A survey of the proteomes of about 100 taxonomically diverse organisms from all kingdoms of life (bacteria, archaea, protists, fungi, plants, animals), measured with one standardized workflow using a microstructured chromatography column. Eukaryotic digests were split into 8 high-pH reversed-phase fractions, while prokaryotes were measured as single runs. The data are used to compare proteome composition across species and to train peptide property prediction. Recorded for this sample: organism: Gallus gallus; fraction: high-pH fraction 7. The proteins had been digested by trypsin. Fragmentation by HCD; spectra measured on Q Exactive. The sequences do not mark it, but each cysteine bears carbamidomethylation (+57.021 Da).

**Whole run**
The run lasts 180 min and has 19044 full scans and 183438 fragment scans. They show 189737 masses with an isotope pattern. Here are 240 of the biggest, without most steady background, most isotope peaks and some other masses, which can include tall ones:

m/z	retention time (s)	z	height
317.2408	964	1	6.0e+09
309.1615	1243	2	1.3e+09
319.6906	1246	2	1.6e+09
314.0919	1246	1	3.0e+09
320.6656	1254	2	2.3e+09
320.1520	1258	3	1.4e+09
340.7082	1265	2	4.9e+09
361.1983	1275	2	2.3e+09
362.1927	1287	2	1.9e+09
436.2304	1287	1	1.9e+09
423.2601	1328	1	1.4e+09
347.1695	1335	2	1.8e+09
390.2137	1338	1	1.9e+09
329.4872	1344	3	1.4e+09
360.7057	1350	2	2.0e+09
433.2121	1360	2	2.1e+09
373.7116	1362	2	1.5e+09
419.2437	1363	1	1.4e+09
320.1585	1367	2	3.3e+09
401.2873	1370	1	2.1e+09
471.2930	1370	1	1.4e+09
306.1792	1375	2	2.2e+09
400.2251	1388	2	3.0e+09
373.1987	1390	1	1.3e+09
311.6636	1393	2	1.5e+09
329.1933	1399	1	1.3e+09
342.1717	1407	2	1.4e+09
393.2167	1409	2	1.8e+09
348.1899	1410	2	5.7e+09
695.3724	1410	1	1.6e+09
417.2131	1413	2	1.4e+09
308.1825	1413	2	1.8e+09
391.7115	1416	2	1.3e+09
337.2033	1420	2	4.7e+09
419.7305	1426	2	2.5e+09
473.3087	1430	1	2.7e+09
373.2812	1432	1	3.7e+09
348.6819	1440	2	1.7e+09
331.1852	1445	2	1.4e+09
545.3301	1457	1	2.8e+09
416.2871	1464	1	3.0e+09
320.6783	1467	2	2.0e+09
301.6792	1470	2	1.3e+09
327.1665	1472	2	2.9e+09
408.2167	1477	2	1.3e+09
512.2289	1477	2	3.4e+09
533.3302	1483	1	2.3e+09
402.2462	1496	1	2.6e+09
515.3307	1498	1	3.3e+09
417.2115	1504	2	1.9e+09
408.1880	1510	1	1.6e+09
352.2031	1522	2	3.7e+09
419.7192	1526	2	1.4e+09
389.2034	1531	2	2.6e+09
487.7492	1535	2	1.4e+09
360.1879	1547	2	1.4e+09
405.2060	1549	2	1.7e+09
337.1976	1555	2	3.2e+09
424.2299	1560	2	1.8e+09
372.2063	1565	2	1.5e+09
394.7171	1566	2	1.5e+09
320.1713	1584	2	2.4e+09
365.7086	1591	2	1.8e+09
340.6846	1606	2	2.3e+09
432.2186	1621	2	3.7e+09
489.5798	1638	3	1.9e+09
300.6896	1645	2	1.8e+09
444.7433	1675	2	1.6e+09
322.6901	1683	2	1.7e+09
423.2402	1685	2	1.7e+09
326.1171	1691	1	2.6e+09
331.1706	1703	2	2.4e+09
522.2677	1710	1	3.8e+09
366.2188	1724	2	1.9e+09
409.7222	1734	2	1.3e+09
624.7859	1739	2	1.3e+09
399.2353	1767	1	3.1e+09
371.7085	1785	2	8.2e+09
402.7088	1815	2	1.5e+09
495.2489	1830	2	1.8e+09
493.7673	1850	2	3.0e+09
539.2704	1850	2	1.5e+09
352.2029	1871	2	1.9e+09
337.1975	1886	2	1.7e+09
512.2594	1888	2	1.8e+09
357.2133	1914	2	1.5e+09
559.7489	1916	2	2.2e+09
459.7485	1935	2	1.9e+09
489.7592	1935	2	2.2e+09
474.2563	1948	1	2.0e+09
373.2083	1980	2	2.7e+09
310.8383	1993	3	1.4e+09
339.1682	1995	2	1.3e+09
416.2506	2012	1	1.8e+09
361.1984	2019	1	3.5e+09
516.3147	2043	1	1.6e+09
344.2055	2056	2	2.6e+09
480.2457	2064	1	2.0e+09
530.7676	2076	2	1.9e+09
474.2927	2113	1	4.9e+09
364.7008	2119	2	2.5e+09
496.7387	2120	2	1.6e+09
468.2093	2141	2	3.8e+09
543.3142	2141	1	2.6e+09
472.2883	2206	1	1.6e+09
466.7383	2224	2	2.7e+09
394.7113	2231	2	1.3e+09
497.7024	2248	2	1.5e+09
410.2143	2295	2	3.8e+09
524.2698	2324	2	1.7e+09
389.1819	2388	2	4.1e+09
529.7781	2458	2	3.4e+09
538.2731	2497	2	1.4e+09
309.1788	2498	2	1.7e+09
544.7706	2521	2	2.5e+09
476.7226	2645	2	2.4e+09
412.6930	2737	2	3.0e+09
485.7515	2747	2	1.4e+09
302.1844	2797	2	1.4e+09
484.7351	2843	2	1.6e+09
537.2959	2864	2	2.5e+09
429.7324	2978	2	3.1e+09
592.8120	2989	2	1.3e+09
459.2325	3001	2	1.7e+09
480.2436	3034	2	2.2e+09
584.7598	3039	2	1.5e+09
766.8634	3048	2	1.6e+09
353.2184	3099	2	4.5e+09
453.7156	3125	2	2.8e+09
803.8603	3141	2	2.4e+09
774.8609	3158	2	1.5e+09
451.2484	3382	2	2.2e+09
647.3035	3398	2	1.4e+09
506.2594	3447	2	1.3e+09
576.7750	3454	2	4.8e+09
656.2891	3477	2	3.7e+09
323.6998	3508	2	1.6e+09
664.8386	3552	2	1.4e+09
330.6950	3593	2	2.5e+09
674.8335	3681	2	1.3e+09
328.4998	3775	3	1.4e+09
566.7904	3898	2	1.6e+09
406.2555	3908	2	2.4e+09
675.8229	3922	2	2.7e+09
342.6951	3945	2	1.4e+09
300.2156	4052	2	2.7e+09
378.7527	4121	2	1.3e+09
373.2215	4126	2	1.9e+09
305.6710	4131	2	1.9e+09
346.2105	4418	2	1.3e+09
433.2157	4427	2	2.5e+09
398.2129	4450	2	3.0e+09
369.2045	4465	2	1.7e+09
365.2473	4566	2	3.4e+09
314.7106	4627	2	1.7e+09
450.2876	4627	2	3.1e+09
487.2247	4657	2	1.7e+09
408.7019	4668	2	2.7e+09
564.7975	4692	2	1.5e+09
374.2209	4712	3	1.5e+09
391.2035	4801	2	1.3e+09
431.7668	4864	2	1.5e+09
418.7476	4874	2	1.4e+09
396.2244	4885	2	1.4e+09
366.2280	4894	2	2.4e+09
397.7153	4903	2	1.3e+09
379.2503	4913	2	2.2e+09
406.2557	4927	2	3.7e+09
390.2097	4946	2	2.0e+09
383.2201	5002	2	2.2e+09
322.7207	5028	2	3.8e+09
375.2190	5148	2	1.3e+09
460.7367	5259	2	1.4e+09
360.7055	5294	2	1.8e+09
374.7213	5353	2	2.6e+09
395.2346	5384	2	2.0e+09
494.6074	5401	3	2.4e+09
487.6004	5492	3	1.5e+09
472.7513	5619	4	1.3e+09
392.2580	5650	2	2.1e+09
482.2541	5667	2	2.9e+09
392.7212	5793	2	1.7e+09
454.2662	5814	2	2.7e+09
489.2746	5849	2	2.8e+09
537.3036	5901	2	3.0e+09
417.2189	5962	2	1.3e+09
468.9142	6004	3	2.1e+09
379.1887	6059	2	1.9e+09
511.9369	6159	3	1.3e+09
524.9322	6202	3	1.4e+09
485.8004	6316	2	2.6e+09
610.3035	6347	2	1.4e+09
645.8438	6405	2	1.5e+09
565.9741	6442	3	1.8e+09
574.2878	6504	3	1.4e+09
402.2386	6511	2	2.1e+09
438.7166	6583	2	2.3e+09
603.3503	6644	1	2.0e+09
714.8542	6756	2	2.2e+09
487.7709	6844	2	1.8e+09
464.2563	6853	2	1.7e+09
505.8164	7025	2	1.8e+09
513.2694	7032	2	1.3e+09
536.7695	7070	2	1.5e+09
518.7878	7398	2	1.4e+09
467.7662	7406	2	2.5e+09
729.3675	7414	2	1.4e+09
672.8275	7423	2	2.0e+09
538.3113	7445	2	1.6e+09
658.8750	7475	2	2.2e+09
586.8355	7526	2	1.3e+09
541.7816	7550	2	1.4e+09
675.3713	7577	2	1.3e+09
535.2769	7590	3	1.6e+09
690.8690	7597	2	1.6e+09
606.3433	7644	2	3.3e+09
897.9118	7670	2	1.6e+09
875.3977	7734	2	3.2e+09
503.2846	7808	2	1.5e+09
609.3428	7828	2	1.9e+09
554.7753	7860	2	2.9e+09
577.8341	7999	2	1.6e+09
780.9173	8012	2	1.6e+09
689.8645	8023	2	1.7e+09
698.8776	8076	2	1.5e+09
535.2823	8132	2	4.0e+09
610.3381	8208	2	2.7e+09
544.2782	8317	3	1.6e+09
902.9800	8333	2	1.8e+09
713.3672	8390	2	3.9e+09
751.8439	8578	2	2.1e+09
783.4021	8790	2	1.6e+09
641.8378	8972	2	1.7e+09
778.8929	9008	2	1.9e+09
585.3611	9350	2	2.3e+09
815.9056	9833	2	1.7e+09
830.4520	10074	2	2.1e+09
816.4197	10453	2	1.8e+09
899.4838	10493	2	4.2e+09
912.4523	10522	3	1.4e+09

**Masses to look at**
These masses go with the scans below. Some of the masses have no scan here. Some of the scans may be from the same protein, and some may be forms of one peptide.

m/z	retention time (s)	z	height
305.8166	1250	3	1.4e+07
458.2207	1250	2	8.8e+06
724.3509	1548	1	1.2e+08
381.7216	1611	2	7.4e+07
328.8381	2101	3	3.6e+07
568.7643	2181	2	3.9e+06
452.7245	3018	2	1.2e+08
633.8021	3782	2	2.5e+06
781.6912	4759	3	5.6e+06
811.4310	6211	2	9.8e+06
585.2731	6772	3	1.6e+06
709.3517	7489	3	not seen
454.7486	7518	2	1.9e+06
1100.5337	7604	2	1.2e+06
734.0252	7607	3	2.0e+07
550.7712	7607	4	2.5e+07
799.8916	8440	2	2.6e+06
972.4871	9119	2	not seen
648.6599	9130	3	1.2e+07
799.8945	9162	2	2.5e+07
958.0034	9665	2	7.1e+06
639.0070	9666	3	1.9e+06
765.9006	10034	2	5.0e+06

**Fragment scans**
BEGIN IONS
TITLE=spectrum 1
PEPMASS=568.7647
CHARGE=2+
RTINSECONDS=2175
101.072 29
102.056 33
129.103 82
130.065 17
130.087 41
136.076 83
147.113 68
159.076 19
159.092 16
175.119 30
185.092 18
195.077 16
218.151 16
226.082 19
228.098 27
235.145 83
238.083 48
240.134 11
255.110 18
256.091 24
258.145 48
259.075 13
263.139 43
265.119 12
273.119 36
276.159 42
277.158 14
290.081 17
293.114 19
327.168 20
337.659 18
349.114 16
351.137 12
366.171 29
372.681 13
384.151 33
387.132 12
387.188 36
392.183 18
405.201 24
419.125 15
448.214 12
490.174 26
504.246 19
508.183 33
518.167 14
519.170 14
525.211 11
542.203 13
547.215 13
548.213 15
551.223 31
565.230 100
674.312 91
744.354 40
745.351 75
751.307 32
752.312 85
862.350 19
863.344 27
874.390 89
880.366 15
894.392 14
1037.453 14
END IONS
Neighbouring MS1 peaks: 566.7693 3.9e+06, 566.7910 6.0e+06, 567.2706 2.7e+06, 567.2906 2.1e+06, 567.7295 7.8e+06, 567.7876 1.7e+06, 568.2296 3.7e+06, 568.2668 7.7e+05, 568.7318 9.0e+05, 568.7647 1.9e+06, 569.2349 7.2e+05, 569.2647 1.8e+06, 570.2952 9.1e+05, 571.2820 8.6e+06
Peak identities: 102.06 [imm(E)]; 136.08 [imm(Y)]; 175.12 [y1]; 235.15 [a2]; 263.14 [b2]; 337.66 [y6++]; 392.18 [b3]; 448.21 [y4]; 674.31 [y6]; 745.35 [y7]; 874.39 [y8]; 1037.45 [y9]
Putative peptide: VYEAPEEGSR
Estimated confidence: 0.99

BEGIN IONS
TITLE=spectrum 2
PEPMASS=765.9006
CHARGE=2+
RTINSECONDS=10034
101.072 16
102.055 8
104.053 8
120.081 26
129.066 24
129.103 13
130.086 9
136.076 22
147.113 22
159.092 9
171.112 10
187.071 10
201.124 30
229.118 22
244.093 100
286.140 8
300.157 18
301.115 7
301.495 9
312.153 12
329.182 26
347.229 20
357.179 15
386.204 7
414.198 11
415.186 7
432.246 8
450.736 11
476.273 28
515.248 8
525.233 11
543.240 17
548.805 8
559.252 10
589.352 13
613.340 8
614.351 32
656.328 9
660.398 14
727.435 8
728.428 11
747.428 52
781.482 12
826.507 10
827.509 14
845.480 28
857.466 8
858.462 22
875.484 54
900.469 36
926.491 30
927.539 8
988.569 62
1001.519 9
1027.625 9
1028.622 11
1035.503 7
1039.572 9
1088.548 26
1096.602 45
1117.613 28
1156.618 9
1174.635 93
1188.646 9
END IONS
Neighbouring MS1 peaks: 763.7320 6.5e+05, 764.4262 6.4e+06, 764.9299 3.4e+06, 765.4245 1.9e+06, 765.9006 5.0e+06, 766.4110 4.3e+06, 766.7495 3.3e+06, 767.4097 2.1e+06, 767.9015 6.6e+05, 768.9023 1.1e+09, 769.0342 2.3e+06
Peak identities: 101.07 [a2]; 102.06 [imm(E)]; 129.07 [b2]; 129.10 [y1-H2O]; 130.09 [y1-NH3]; 147.11 [y1]; 171.11 [internal LG]; 187.07 [internal AD]; 201.12 [internal SI]; 229.12 [internal DL]; 244.09 [b3]; 286.14 [internal DLG]; 300.16 [internal ADL]; 329.18 [a4]; 347.23 [y3]; 357.18 [b4]; 386.20 [a5]; 414.20 [b5]; 415.19 [internal DLGE]; 476.27 [y4]; 515.25 [a6]; 525.23 [b6-H2O]; 543.24 [b6]; 589.35 [y5]; 656.33 [b7]; 660.40 [y6]; 747.43 [y7]; 857.47 [y8-H2O]; 858.46 [y8-NH3]; 875.48 [y8]; 988.57 [y9]; 1117.61 [y10]; 1156.62 [y11-H2O]; 1174.64 [y11]
Putative peptide: GADLGELQSAIESIK
Estimated confidence: 0.99

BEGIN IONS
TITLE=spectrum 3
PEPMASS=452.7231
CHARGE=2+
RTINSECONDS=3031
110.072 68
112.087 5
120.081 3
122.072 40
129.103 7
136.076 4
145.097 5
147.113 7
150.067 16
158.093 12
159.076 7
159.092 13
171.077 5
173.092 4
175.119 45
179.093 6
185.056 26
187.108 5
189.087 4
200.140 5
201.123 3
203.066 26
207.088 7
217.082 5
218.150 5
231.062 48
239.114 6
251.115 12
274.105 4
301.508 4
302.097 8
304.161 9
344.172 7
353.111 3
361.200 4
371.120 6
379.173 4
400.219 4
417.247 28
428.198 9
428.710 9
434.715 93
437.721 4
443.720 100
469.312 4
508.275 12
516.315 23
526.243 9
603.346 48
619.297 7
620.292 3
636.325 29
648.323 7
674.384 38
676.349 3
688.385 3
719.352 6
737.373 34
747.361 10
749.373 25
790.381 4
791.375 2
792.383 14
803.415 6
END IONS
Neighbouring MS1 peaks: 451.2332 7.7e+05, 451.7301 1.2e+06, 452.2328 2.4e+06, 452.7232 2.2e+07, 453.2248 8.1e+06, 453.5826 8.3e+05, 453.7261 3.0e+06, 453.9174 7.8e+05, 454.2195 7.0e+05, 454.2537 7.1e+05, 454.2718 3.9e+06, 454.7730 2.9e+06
Peak identities: 112.09 [imm(R-NH3)]; 158.09 [y1-NH3]; 159.08 [internal AS]; 175.12 [y1]; 187.11 [internal SV]; 203.07 [a2]; 231.06 [b2]; 274.11 [a3]; 302.10 [b3]; 304.16 [y2]; 371.12 [b4-H2O]; 400.22 [y3-NH3]; 417.25 [y3]; 443.72 [precursor-H2O++]; 516.32 [y4]; 603.35 [y5]; 674.38 [y6]
Putative peptide: DDASVLER
Estimated confidence: 0.98

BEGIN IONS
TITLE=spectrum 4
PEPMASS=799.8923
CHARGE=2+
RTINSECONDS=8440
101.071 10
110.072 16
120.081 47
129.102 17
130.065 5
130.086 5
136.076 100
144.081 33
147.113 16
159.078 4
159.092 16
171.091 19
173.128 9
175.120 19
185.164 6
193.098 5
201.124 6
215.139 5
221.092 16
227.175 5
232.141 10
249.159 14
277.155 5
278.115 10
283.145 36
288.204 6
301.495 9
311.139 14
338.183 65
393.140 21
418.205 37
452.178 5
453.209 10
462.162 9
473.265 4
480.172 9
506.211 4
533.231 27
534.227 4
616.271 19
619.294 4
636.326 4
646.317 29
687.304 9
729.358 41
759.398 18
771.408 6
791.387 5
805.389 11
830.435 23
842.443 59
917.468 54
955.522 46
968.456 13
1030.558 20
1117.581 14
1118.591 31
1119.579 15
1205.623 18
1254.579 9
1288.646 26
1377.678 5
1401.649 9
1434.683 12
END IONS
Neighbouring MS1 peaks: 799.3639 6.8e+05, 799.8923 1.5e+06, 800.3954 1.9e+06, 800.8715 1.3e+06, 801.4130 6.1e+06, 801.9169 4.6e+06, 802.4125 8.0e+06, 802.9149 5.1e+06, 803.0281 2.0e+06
Peak identities: 120.08 [imm(F)]; 136.08 [imm(Y)]; 159.08 [internal SA]; 173.13 [internal SL-CO]; 175.12 [y1]; 193.10 [internal YG-CO]; 201.12 [internal SL]; 221.09 [internal YG]; 227.18 [internal IL]; 232.14 [y2]; 283.15 [a2]; 311.14 [b2]; 418.21 [y4]; 533.23 [y5]; 646.32 [y6]; 759.40 [y7]; 791.39 [precursor-NH3++]; 830.44 [y8]; 917.47 [y9]; 1030.56 [y10]; 1117.58 [y11]; 1288.65 [y13]; 1434.68 [y14-NH3]
Putative peptide: FYGNSLSAILDGEGR
Estimated confidence: 0.99

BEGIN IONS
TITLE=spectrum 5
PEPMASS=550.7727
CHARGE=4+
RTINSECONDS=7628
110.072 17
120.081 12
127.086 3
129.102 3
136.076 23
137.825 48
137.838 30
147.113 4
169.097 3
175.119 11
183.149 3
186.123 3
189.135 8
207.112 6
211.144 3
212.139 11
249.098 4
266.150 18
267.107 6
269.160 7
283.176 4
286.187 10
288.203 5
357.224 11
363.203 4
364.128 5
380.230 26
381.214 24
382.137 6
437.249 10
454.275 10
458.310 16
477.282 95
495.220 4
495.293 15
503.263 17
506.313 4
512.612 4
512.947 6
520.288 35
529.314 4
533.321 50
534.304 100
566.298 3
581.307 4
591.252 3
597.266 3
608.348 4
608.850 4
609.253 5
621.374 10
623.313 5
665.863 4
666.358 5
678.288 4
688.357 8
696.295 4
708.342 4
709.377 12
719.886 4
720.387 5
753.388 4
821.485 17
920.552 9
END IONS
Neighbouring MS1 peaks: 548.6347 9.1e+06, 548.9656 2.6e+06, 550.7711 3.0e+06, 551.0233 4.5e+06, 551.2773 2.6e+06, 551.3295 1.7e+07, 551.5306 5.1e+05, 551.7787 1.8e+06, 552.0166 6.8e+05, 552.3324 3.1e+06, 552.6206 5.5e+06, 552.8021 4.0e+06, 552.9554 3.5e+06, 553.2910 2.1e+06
Peak identities: 110.07 [imm(H)]; 136.08 [imm(Y)]; 175.12 [y1]; 249.10 [b2-H2O]; 267.11 [b2]; 288.20 [y2]; 364.13 [b3-H2O]; 382.14 [b3]; 437.25 [internal HVSL]; 458.31 [y4]; 495.22 [b4]; 529.31 [y9++]; 591.25 [b5-H2O]; 608.35 [y11++]; 608.85 [y11++ iso1]; 621.37 [y5]; 665.86 [y12++]; 666.36 [y12++ iso1]; 678.29 [b6-H2O]; 696.30 [b6]; 709.38 [y13++]; 821.49 [y7]; 920.55 [y8]
Putative peptide: EHDLNSSSDSAHVSLYGLLR
Estimated confidence: 0.99

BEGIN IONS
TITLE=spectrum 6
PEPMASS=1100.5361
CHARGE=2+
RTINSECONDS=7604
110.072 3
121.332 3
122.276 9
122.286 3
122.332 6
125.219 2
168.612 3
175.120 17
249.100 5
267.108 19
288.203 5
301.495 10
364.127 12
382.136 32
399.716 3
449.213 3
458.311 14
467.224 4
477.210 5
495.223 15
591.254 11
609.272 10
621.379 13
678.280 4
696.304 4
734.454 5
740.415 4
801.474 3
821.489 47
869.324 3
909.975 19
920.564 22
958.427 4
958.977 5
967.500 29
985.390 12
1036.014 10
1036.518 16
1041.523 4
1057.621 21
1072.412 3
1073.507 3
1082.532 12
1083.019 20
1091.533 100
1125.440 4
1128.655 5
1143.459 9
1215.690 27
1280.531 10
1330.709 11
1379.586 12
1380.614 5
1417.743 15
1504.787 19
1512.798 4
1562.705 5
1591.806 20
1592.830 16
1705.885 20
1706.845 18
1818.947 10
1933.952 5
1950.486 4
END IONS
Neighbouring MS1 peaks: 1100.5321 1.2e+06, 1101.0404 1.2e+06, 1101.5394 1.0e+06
Same neutral mass as scan 5, at another charge and at about the same time. The peaks in common include scan 5's b4, b6, y1, y2, y4, y5, y7 and y8.
Peak identities: 110.07 [imm(H)]; 175.12 [y1]; 249.10 [b2-H2O]; 267.11 [b2]; 288.20 [y2]; 364.13 [b3-H2O]; 382.14 [b3]; 458.31 [y4]; 467.22 [a4]; 477.21 [b4-H2O]; 495.22 [b4]; 591.25 [b5-H2O]; 609.27 [b5]; 621.38 [y5]; 678.28 [b6-H2O]; 696.30 [b6]; 734.45 [y6]; 821.49 [y7]; 909.98 [y17++]; 920.56 [y8]; 958.98 [y18-NH3++]; 967.50 [y18++]; 985.39 [b9]; 1036.01 [y19++]; 1036.52 [y19++ iso1]; 1057.62 [y9]; 1072.41 [b10]; 1091.53 [precursor-H2O++]; 1125.44 [b11-H2O]; 1128.66 [y10]; 1143.46 [b11]; 1215.69 [y11]; 1280.53 [b12]; 1330.71 [y12]; 1379.59 [b13]; 1417.74 [y13]; 1504.79 [y14]; 1591.81 [y15]; 1818.95 [y17]; 1933.95 [y18]
Putative peptide: EHDLNSSSDSAHVSLYGLLR
Estimated confidence: 0.99

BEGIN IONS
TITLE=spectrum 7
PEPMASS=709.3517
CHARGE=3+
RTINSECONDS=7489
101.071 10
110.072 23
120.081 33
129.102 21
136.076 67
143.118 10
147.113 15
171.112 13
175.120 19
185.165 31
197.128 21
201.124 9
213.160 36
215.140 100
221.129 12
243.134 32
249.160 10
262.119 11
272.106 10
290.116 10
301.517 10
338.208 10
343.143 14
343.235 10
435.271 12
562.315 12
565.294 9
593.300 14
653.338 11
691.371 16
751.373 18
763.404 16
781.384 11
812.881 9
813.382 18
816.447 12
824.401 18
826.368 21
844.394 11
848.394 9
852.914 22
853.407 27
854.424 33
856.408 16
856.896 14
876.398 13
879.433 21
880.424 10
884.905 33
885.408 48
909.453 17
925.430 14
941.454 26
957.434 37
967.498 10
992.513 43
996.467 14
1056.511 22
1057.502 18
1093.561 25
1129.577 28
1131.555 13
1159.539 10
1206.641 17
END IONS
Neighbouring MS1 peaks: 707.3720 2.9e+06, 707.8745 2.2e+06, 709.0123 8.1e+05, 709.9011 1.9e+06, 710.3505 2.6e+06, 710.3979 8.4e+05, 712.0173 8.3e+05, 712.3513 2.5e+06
Peak identities: 129.10 [y1-H2O]; 136.08 [imm(Y)]; 147.11 [y1]; 562.32 [y5]; 691.37 [y6]; 826.37 [b7]; 854.42 [y7]; 925.43 [b8]; 967.50 [y8]; 996.47 [b9]; 1159.54 [b10]
Putative peptide: KNEPENNVAYLYESLNTK
Estimated confidence: 0.90

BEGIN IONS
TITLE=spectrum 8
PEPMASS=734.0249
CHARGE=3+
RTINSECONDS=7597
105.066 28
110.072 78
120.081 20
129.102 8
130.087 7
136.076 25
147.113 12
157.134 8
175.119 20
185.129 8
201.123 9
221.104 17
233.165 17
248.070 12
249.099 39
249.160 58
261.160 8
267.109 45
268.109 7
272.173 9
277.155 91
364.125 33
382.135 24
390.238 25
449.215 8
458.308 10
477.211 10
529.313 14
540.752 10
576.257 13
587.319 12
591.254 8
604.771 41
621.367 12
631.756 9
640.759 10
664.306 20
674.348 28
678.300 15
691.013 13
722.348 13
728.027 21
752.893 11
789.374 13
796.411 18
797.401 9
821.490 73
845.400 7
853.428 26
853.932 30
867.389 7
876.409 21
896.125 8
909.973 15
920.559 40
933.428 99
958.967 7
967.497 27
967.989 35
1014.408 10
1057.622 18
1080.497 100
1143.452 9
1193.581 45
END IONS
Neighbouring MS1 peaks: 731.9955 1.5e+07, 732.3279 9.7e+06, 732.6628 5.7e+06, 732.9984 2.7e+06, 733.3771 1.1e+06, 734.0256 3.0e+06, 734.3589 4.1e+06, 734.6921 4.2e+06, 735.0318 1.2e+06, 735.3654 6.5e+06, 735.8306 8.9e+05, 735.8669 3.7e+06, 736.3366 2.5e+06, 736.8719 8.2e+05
Same neutral mass as scan 6, at another charge and at about the same time. The peaks in common include that scan's y1, y4, y5, y7, y8, y9, y17++ and y18++.
Peak identities: 110.07 [imm(H)]; 136.08 [imm(Y)]; 175.12 [y1]; 249.10 [b2-H2O]; 267.11 [b2]; 364.13 [b3-H2O]; 382.14 [b3]; 458.31 [y4]; 477.21 [b4-H2O]; 529.31 [y9++]; 591.25 [b5-H2O]; 621.37 [y5]; 631.76 [b12-H2O++]; 640.76 [b12++]; 691.01 [y19+++]; 728.03 [precursor-H2O+++]; 752.89 [y14++]; 796.41 [y15++]; 821.49 [y7]; 853.43 [y16++]; 853.93 [y16++ iso1]; 909.97 [y17++]; 920.56 [y8]; 958.97 [y18-NH3++]; 967.50 [y18++]; 1057.62 [y9]; 1143.45 [b11]
Putative peptide: EHDLNSSSDSAHVSLYGLLR
Estimated confidence: 0.99

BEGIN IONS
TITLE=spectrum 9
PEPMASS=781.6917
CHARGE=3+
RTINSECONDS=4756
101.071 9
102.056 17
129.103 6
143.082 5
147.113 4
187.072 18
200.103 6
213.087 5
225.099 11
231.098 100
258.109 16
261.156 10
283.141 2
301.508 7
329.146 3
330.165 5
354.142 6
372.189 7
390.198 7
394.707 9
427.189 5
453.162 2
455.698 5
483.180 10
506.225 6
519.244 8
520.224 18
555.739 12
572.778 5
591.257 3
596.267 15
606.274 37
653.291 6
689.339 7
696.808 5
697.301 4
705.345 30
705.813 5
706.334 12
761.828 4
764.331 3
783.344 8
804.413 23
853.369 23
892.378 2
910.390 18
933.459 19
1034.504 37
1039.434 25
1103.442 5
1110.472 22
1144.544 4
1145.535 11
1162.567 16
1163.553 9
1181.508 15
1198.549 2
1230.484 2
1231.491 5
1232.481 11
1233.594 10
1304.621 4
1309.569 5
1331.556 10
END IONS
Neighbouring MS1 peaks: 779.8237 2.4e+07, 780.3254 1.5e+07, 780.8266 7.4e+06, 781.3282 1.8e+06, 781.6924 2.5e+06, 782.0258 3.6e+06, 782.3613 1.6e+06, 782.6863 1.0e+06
Peak identities: 101.07 [imm(Q)]; 102.06 [imm(E)]; 129.10 [y1-H2O]; 143.08 [internal AA]; 147.11 [y1]; 187.07 [internal GE]; 200.10 [internal AQ]; 213.09 [internal TE-H2O]; 225.10 [b2]; 231.10 [internal TE]; 258.11 [internal GEA]; 261.16 [y2]; 329.15 [internal AGEA]; 330.17 [internal TEV]; 354.14 [b3]; 372.19 [y3-H2O]; 390.20 [y3]; 427.19 [b8++]; 455.70 [b9++]; 483.18 [b4]; 519.24 [y4]; 520.22 [b10++]; 555.74 [b11++]; 572.78 [y10-H2O++]; 591.26 [b12++]; 596.27 [b5]; 606.27 [y5]; 653.29 [b6]; 696.81 [b14-H2O++]; 697.30 [b14-NH3++]; 705.35 [y6]; 705.81 [b14++]; 761.83 [b15-NH3++]; 764.33 [b7-H2O]; 804.41 [y7]; 853.37 [b8]; 892.38 [b9-H2O]; 910.39 [b9]; 933.46 [y8]; 1034.50 [y9]; 1039.43 [b10]; 1110.47 [b11]; 1144.54 [y10-H2O]; 1145.54 [y10-NH3]; 1162.57 [y10]; 1181.51 [b12]; 1233.59 [y11]; 1304.62 [y12]; 1309.57 [b13]
Putative peptide: SHEELGEAGEAAQTEVVSEENK
Estimated confidence: 0.99

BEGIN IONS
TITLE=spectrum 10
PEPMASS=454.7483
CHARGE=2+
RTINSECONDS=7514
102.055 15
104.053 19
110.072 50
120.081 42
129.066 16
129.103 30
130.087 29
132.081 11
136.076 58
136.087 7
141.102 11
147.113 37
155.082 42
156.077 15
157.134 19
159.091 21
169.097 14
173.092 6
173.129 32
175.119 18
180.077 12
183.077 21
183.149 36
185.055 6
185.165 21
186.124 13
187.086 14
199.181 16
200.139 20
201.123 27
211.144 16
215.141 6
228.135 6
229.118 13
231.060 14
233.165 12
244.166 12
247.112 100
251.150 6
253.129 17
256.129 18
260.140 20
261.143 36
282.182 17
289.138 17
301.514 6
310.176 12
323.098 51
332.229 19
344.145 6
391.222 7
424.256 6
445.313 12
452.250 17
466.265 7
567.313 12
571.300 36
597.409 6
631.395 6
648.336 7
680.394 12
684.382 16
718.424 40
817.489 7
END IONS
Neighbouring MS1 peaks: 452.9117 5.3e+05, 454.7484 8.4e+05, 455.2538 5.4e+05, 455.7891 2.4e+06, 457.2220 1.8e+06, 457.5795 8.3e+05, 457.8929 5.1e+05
Peak identities: no ion series assigned
Putative peptide: no reliable match

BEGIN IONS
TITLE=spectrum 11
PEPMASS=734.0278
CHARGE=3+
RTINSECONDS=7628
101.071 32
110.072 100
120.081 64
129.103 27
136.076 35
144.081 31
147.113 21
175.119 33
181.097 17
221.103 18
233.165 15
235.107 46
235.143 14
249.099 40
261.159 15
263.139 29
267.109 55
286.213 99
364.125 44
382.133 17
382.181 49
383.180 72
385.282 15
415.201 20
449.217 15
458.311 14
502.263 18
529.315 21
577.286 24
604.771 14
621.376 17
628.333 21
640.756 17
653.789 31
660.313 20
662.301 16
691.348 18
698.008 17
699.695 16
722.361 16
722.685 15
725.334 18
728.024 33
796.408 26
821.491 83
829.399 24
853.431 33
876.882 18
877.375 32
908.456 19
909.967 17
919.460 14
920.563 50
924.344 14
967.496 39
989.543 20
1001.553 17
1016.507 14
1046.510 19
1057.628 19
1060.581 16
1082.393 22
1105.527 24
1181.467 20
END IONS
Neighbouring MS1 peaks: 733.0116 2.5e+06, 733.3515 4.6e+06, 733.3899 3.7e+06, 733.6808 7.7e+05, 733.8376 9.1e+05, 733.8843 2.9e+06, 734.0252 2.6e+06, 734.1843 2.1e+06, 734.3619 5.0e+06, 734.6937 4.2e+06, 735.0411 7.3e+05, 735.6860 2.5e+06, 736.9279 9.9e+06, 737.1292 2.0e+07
Same neutral mass as scan 5, in a different charge state and at about the same time. Shared peaks include scan 5's b2, b3, y1, y4, y5, y7, y8 and y9++.
Peak identities: 110.07 [imm(H)]; 136.08 [imm(Y)]; 175.12 [y1]; 249.10 [b2-H2O]; 267.11 [b2]; 364.13 [b3-H2O]; 382.13 [b3]; 458.31 [y4]; 529.32 [y9++]; 621.38 [y5]; 640.76 [b12++]; 728.02 [precursor-H2O+++]; 796.41 [y15++]; 821.49 [y7]; 853.43 [y16++]; 909.97 [y17++]; 920.56 [y8]; 967.50 [y18++]; 1057.63 [y9]
Putative peptide: EHDLNSSSDSAHVSLYGLLR
Estimated confidence: 0.99

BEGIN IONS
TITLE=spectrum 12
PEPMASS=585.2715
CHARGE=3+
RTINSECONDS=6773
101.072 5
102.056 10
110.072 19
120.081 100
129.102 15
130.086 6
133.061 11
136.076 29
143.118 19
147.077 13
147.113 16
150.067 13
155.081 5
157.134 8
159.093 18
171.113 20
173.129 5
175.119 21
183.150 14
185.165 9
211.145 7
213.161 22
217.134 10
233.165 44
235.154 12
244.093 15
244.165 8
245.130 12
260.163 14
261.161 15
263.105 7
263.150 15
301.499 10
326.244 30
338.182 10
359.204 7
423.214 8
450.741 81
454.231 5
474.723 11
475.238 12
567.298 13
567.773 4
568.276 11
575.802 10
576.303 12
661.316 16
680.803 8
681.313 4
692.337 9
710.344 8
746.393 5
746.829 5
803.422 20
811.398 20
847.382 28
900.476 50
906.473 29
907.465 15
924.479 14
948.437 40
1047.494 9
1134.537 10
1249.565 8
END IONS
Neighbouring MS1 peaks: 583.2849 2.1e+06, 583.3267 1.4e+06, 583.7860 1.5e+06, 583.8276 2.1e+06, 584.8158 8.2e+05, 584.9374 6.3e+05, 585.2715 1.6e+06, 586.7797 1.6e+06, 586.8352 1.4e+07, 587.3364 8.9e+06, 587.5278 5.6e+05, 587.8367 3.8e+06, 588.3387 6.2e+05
Peak identities: 101.07 [imm(Q)]; 102.06 [imm(E)]; 110.07 [imm(H)]; 120.08 [imm(F)]; 136.08 [imm(Y)]; 159.09 [imm(W)]; 175.12 [y1]; 233.17 [a2]; 261.16 [b2]; 338.18 [y2]; 474.72 [y7++]; 475.24 [y3]; 567.77 [y9++]; 568.28 [y9++ iso1]; 661.32 [y4]; 680.80 [y11-NH3++]; 746.83 [y12++]; 847.38 [y6]; 948.44 [y7]; 1047.49 [y8]; 1134.54 [y9]; 1249.57 [y10]
Putative peptide: LFDQDSVTGEWHYR with an M+1 precursor
Estimated confidence: 0.99

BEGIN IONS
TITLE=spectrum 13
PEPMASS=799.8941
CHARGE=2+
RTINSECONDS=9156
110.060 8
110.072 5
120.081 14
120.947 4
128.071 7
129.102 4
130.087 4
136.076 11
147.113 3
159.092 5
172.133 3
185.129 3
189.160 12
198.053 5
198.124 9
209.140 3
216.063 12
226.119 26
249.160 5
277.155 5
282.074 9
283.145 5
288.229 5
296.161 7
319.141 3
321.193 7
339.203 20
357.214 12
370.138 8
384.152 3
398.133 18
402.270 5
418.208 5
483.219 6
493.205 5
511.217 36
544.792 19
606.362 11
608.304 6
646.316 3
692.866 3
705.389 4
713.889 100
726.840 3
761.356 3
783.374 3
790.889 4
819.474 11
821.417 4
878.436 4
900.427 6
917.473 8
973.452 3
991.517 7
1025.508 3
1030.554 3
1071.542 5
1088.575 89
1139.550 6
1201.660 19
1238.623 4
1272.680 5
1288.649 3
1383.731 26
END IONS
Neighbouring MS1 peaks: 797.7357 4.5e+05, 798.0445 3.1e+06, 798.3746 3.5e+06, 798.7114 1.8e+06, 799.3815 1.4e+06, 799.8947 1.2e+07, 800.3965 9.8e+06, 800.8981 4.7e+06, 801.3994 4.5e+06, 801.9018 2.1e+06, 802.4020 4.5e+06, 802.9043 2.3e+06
Same precursor as scan 4, but 12 min later. Shared peaks include scan 4's y4, y6, y9, y10 and y13.
Peak identities: 120.08 [imm(F)]; 136.08 [imm(Y)]; 283.15 [a2]; 418.21 [y4]; 646.32 [y6]; 790.89 [precursor-H2O++]; 917.47 [y9]; 1030.55 [y10]; 1238.62 [b12]; 1288.65 [y13]
Putative peptide: FYGNSLSAILDGEGR
Estimated confidence: 0.90

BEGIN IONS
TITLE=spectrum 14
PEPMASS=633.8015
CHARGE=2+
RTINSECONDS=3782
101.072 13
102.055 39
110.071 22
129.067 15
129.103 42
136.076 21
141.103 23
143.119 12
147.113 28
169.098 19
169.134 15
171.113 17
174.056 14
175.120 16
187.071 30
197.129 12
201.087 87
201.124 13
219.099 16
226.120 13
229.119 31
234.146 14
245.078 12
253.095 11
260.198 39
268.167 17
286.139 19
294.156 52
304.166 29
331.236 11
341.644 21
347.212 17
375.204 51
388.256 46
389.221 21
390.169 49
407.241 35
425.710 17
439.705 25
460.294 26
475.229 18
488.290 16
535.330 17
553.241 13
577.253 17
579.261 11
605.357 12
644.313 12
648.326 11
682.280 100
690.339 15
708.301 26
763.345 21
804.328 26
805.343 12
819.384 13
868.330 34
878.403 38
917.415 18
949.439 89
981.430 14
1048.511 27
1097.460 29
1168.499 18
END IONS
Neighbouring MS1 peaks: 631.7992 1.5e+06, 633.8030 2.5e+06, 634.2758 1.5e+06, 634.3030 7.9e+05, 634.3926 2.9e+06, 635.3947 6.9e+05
Peak identities: 101.07 [imm(Q)]; 102.06 [imm(E)]; 110.07 [imm(H)]; 201.09 [y2-H2O]; 219.10 [y2]; 253.10 [b2]; 268.17 [internal PVA]; 341.64 [b6++]; 390.17 [b7++]; 439.71 [b8++]; 475.23 [b9++]; 553.24 [b5]; 682.28 [b6]; 878.40 [b8]; 949.44 [b9]; 1048.51 [b10]
Putative peptide: HDATQEPVAVEA
Estimated confidence: 0.99

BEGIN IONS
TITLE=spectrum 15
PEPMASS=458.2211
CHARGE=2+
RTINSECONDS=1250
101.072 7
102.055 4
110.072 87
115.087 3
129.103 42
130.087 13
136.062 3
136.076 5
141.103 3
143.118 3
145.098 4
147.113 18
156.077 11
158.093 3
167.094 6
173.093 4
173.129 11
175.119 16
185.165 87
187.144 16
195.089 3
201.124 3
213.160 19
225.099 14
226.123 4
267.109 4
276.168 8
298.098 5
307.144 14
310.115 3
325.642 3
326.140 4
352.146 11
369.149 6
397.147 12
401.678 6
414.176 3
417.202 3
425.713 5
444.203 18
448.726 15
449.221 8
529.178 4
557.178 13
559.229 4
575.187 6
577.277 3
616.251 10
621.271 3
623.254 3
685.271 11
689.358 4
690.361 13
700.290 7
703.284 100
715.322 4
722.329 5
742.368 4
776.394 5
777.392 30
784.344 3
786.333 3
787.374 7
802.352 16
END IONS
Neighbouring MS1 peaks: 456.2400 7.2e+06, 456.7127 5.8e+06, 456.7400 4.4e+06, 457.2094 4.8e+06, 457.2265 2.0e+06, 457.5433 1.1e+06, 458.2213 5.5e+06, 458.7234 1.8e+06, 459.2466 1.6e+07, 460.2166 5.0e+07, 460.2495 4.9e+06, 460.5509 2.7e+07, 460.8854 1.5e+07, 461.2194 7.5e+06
Peak identities: 110.07 [imm(H)]; 129.10 [y1-H2O]; 130.09 [y1-NH3]; 147.11 [y1]; 185.17 [a2]; 213.16 [b2]; 298.10 [internal HC]; 307.14 [y2]; 310.12 [internal GDH]; 352.15 [y6++]; 397.15 [internal SGDH]; 401.68 [y7++]; 444.20 [y3]; 449.22 [precursor-H2O++]; 559.23 [y4]; 616.25 [y5]; 685.27 [y6-H2O]; 703.28 [y6]; 784.34 [y7-H2O]; 802.35 [y7]
Putative peptide: LVSGDHCK
Estimated confidence: 0.99

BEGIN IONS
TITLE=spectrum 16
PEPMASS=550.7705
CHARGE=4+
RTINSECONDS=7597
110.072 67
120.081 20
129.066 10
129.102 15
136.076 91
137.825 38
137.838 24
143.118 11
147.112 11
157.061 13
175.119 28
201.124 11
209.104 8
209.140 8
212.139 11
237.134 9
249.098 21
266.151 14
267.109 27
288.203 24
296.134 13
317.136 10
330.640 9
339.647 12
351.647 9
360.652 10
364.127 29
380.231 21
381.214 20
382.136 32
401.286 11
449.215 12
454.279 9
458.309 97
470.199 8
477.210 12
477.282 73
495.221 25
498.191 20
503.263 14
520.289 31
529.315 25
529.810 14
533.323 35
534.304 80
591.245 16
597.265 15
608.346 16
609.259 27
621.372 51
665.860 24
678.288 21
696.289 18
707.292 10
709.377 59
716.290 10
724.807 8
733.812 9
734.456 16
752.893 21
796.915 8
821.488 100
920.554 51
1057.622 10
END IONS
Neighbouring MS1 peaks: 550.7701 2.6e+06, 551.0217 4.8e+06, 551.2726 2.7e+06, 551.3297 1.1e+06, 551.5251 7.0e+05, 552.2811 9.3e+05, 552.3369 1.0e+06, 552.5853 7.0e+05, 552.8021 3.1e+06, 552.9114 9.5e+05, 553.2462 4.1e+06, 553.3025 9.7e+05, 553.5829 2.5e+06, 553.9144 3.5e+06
Same neutral mass as scan 8, at another charge and at about the same time. The peaks in common include scan 8's y1, y4, y5, y7, y8, y9, y9++ and y14++.
Peak identities: 110.07 [imm(H)]; 136.08 [imm(Y)]; 175.12 [y1]; 201.12 [internal SL]; 209.10 [internal AH]; 209.14 [internal HV-CO]; 237.13 [internal HV]; 249.10 [b2-H2O]; 267.11 [b2]; 288.20 [y2]; 296.13 [b5-H2O++]; 339.65 [b6-H2O++]; 364.13 [b3-H2O]; 382.14 [b3]; 401.29 [y3]; 458.31 [y4]; 477.21 [b4-H2O]; 495.22 [b4]; 529.32 [y9++]; 608.35 [y11++]; 609.26 [b5]; 621.37 [y5]; 665.86 [y12++]; 678.29 [b6-H2O]; 696.29 [b6]; 709.38 [y13++]; 724.81 [b14-H2O++]; 733.81 [b14++]; 734.46 [y6]; 752.89 [y14++]; 821.49 [y7]; 920.55 [y8]; 1057.62 [y9]
Putative peptide: EHDLNSSSDSAHVSLYGLLR
Estimated confidence: 0.99

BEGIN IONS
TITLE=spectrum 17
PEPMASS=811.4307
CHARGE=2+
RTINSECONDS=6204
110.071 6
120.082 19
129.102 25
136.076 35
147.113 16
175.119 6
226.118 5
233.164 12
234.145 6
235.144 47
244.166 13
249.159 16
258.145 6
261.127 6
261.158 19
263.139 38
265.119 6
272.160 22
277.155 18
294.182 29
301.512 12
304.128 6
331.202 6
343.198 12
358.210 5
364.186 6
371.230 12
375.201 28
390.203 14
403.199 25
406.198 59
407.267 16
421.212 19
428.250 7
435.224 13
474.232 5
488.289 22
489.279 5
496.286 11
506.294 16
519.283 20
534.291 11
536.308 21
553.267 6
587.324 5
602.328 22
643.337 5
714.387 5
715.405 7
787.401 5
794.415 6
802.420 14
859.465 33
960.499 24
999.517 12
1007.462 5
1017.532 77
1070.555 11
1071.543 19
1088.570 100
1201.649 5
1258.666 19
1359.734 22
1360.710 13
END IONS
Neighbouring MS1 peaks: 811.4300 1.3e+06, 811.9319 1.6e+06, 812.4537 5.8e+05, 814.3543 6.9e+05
Peak identities: 129.10 [y1-H2O]; 136.08 [imm(Y)]; 147.11 [y1]; 235.14 [a2]; 258.15 [internal GSL]; 261.16 [y2]; 263.14 [b2]; 265.12 [internal YT]; 272.16 [internal TGI]; 343.20 [internal TGIA]; 364.19 [b3]; 375.20 [y3]; 403.20 [b4-H2O]; 421.21 [b4]; 428.25 [internal SLNI]; 435.22 [internal YTGI]; 488.29 [y4]; 506.29 [a5]; 534.29 [b5]; 587.32 [b6-H2O]; 602.33 [y5]; 715.41 [y6]; 802.42 [precursor-H2O++]; 859.47 [y8]; 960.50 [y9]; 999.52 [y10-H2O]; 1017.53 [y10]; 1070.56 [y11-H2O]; 1071.54 [y11-NH3]; 1088.57 [y11]; 1201.65 [y12]; 1258.67 [y13]; 1359.73 [y14]
Putative peptide: VYTGIAGTGSLNINNK
Estimated confidence: 0.99

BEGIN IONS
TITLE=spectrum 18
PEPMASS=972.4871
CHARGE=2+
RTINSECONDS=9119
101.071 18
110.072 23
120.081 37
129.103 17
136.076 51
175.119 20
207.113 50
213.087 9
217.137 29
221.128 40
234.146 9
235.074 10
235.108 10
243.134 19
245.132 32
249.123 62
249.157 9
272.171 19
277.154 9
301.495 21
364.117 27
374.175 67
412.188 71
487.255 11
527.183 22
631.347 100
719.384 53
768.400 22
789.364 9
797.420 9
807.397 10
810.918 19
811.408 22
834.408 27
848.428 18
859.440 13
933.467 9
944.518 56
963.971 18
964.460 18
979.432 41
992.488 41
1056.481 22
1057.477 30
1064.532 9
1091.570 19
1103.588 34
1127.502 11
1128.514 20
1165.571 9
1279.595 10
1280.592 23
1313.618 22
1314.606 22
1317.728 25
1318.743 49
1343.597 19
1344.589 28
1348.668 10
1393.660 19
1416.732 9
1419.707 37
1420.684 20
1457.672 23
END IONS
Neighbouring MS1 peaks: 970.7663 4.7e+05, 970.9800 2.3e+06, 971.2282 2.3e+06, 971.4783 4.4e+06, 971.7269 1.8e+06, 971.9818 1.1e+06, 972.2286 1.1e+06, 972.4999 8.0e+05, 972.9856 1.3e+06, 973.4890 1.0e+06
Peak identities: 101.07 [imm(Q)]; 110.07 [imm(H)]; 120.08 [imm(F)]; 136.08 [imm(Y)]; 221.13 [a2]; 249.12 [b2]; 412.19 [b3]; 631.35 [y6]; 768.40 [y7]; 810.92 [b14++]; 848.43 [y15++]; 963.97 [precursor-NH3++]; 992.49 [y9]; 1091.57 [y10]; 1313.62 [b11]; 1348.67 [y12]; 1393.66 [b12-NH3]; 1419.71 [y13]
Putative peptide: TFYIAEQVSHHPPISAF
Estimated confidence: 0.99

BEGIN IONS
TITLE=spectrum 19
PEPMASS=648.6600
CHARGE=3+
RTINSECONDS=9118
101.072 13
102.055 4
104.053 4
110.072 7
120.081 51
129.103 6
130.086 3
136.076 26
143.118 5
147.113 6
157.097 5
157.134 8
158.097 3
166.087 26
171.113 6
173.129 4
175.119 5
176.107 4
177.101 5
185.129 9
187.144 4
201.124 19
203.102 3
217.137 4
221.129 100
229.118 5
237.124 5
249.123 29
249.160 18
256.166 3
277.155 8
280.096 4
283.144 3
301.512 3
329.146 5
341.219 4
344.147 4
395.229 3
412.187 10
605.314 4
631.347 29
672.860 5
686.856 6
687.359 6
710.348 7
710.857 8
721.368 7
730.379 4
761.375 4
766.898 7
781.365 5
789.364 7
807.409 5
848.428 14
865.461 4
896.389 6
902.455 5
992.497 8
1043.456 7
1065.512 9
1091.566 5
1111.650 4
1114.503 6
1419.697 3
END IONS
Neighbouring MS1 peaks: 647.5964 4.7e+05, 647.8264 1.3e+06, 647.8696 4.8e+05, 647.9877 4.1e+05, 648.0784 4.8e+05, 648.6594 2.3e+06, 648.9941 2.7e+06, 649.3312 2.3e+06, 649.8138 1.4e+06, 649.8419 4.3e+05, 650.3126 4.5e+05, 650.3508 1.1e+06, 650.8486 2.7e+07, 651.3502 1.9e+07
The same neutral mass as scan 18, in a different charge state and at about the same time. The peaks in common include that scan's b2, b3, y6, y9, y10, y13 and y15++.
Peak identities: 101.07 [imm(Q)]; 102.06 [imm(E)]; 110.07 [imm(H)]; 120.08 [imm(F)]; 136.08 [imm(Y)]; 157.13 [internal IA-CO]; 166.09 [y1]; 173.13 [internal IS-CO]; 185.13 [internal IA]; 201.12 [internal IS]; 221.13 [a2]; 237.12 [y2]; 249.12 [b2]; 249.16 [internal YI-CO]; 277.16 [internal YI]; 329.15 [internal AEQ]; 395.23 [internal PPIS]; 412.19 [b3]; 631.35 [y6]; 710.35 [y13++]; 766.90 [y14++]; 848.43 [y15++]; 992.50 [y9]; 1091.57 [y10]; 1419.70 [y13]
Putative peptide: TFYIAEQVSHHPPISAF
Estimated confidence: 0.99

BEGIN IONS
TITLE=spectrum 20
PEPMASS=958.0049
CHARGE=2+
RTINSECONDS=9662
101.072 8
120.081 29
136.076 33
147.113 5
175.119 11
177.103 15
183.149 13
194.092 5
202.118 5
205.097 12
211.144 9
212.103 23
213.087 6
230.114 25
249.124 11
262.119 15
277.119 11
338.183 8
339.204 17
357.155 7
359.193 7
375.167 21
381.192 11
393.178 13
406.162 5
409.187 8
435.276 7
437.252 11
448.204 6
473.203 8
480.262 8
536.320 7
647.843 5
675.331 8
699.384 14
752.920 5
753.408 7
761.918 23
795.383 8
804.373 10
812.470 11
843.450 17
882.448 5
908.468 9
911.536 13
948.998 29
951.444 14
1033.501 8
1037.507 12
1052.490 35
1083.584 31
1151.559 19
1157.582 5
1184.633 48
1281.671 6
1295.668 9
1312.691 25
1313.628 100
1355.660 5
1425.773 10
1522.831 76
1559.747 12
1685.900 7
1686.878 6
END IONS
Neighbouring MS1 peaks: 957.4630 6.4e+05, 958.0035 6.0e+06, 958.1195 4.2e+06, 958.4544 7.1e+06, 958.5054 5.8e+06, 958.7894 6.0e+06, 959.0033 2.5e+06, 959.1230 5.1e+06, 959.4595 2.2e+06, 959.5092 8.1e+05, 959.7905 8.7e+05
Peak identities: 101.07 [a1]; 136.08 [imm(Y)]; 175.12 [y1]; 183.15 [internal PL-CO]; 202.12 [a2]; 211.14 [internal PL]; 212.10 [b2-H2O]; 213.09 [b2-NH3]; 230.11 [b2]; 338.18 [y2]; 339.20 [internal PLQ]; 375.17 [b3-H2O]; 393.18 [b3]; 437.25 [y3]; 473.20 [b4-NH3]; 536.32 [y4]; 647.84 [y11-H2O++]; 699.38 [y5]; 752.92 [y13-H2O++]; 753.41 [y13-NH3++]; 761.92 [y13++]; 812.47 [y6]; 843.45 [y14++]; 911.54 [y7]; 949.00 [precursor-H2O++]; 1083.58 [y9]; 1184.63 [y10]; 1295.67 [y11-NH3]; 1312.69 [y11]; 1425.77 [y12]; 1522.83 [y13]; 1685.90 [y14]
Putative peptide: QTYPLQTGDVIYVVYR
Estimated confidence: 0.99

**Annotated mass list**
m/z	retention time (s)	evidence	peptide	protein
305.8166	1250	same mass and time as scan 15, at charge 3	LVSGDHCK	CHFR
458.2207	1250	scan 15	LVSGDHCK	CHFR
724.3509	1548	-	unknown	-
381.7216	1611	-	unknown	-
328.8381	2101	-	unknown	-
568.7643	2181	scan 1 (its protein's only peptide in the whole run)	VYEAPEEGSR	Helicase ATP-binding domain-containing protein (A0A8V0XTZ4) (rests on one peptide)
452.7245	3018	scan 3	DDASVLER	Patched domain-containing protein 3 (A0A8V0XQI4)
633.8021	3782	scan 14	HDATQEPVAVEA	CHFR
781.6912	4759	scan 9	SHEELGEAGEAAQTEVVSEENK	OSBPL8
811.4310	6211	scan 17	VYTGIAGTGSLNINNK	Patched domain-containing protein 3 (A0A8V0XQI4)
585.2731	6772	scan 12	LFDQDSVTGEWHYR with an M+1 precursor	OSBPL8
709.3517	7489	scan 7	KNEPENNVAYLYESLNTK	CHFR
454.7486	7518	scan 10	unknown	-
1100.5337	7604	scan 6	EHDLNSSSDSAHVSLYGLLR	OSBPL8
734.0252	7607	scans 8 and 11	EHDLNSSSDSAHVSLYGLLR	OSBPL8
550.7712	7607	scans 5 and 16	EHDLNSSSDSAHVSLYGLLR	OSBPL8
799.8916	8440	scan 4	FYGNSLSAILDGEGR	OSBPL8
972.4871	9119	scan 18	TFYIAEQVSHHPPISAF	OSBPL8
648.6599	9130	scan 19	TFYIAEQVSHHPPISAF	OSBPL8
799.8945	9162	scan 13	FYGNSLSAILDGEGR	OSBPL8
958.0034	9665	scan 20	QTYPLQTGDVIYVVYR	CHFR
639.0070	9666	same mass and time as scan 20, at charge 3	QTYPLQTGDVIYVVYR	CHFR
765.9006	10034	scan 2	GADLGELQSAIESIK	OSBPL8

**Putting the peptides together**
- Scans 2, 4, 5, 6, 8, 9, 11, 12, 13, 16, 18 and 19: 6 peptides of Oxysterol-binding protein (OSBPL8, A0A8V0YMJ1). These scans cover residues 290-309, 392-413, 514-530, 551-565, 740-753 and 833-847 of its 899 residues.
- Scans 3 and 17: 2 peptides of Patched domain-containing protein 3 (LOC428417, A0A8V0XQI4). These scans cover residues 118-125 and 485-500 of its 760 residues.
- Scans 7, 14, 15 and 20: 4 peptides of E3 ubiquitin-protein ligase CHFR (CHFR, A0A8V0ZHV2). These scans cover residues 55-62 and 93-138 of its 685 residues.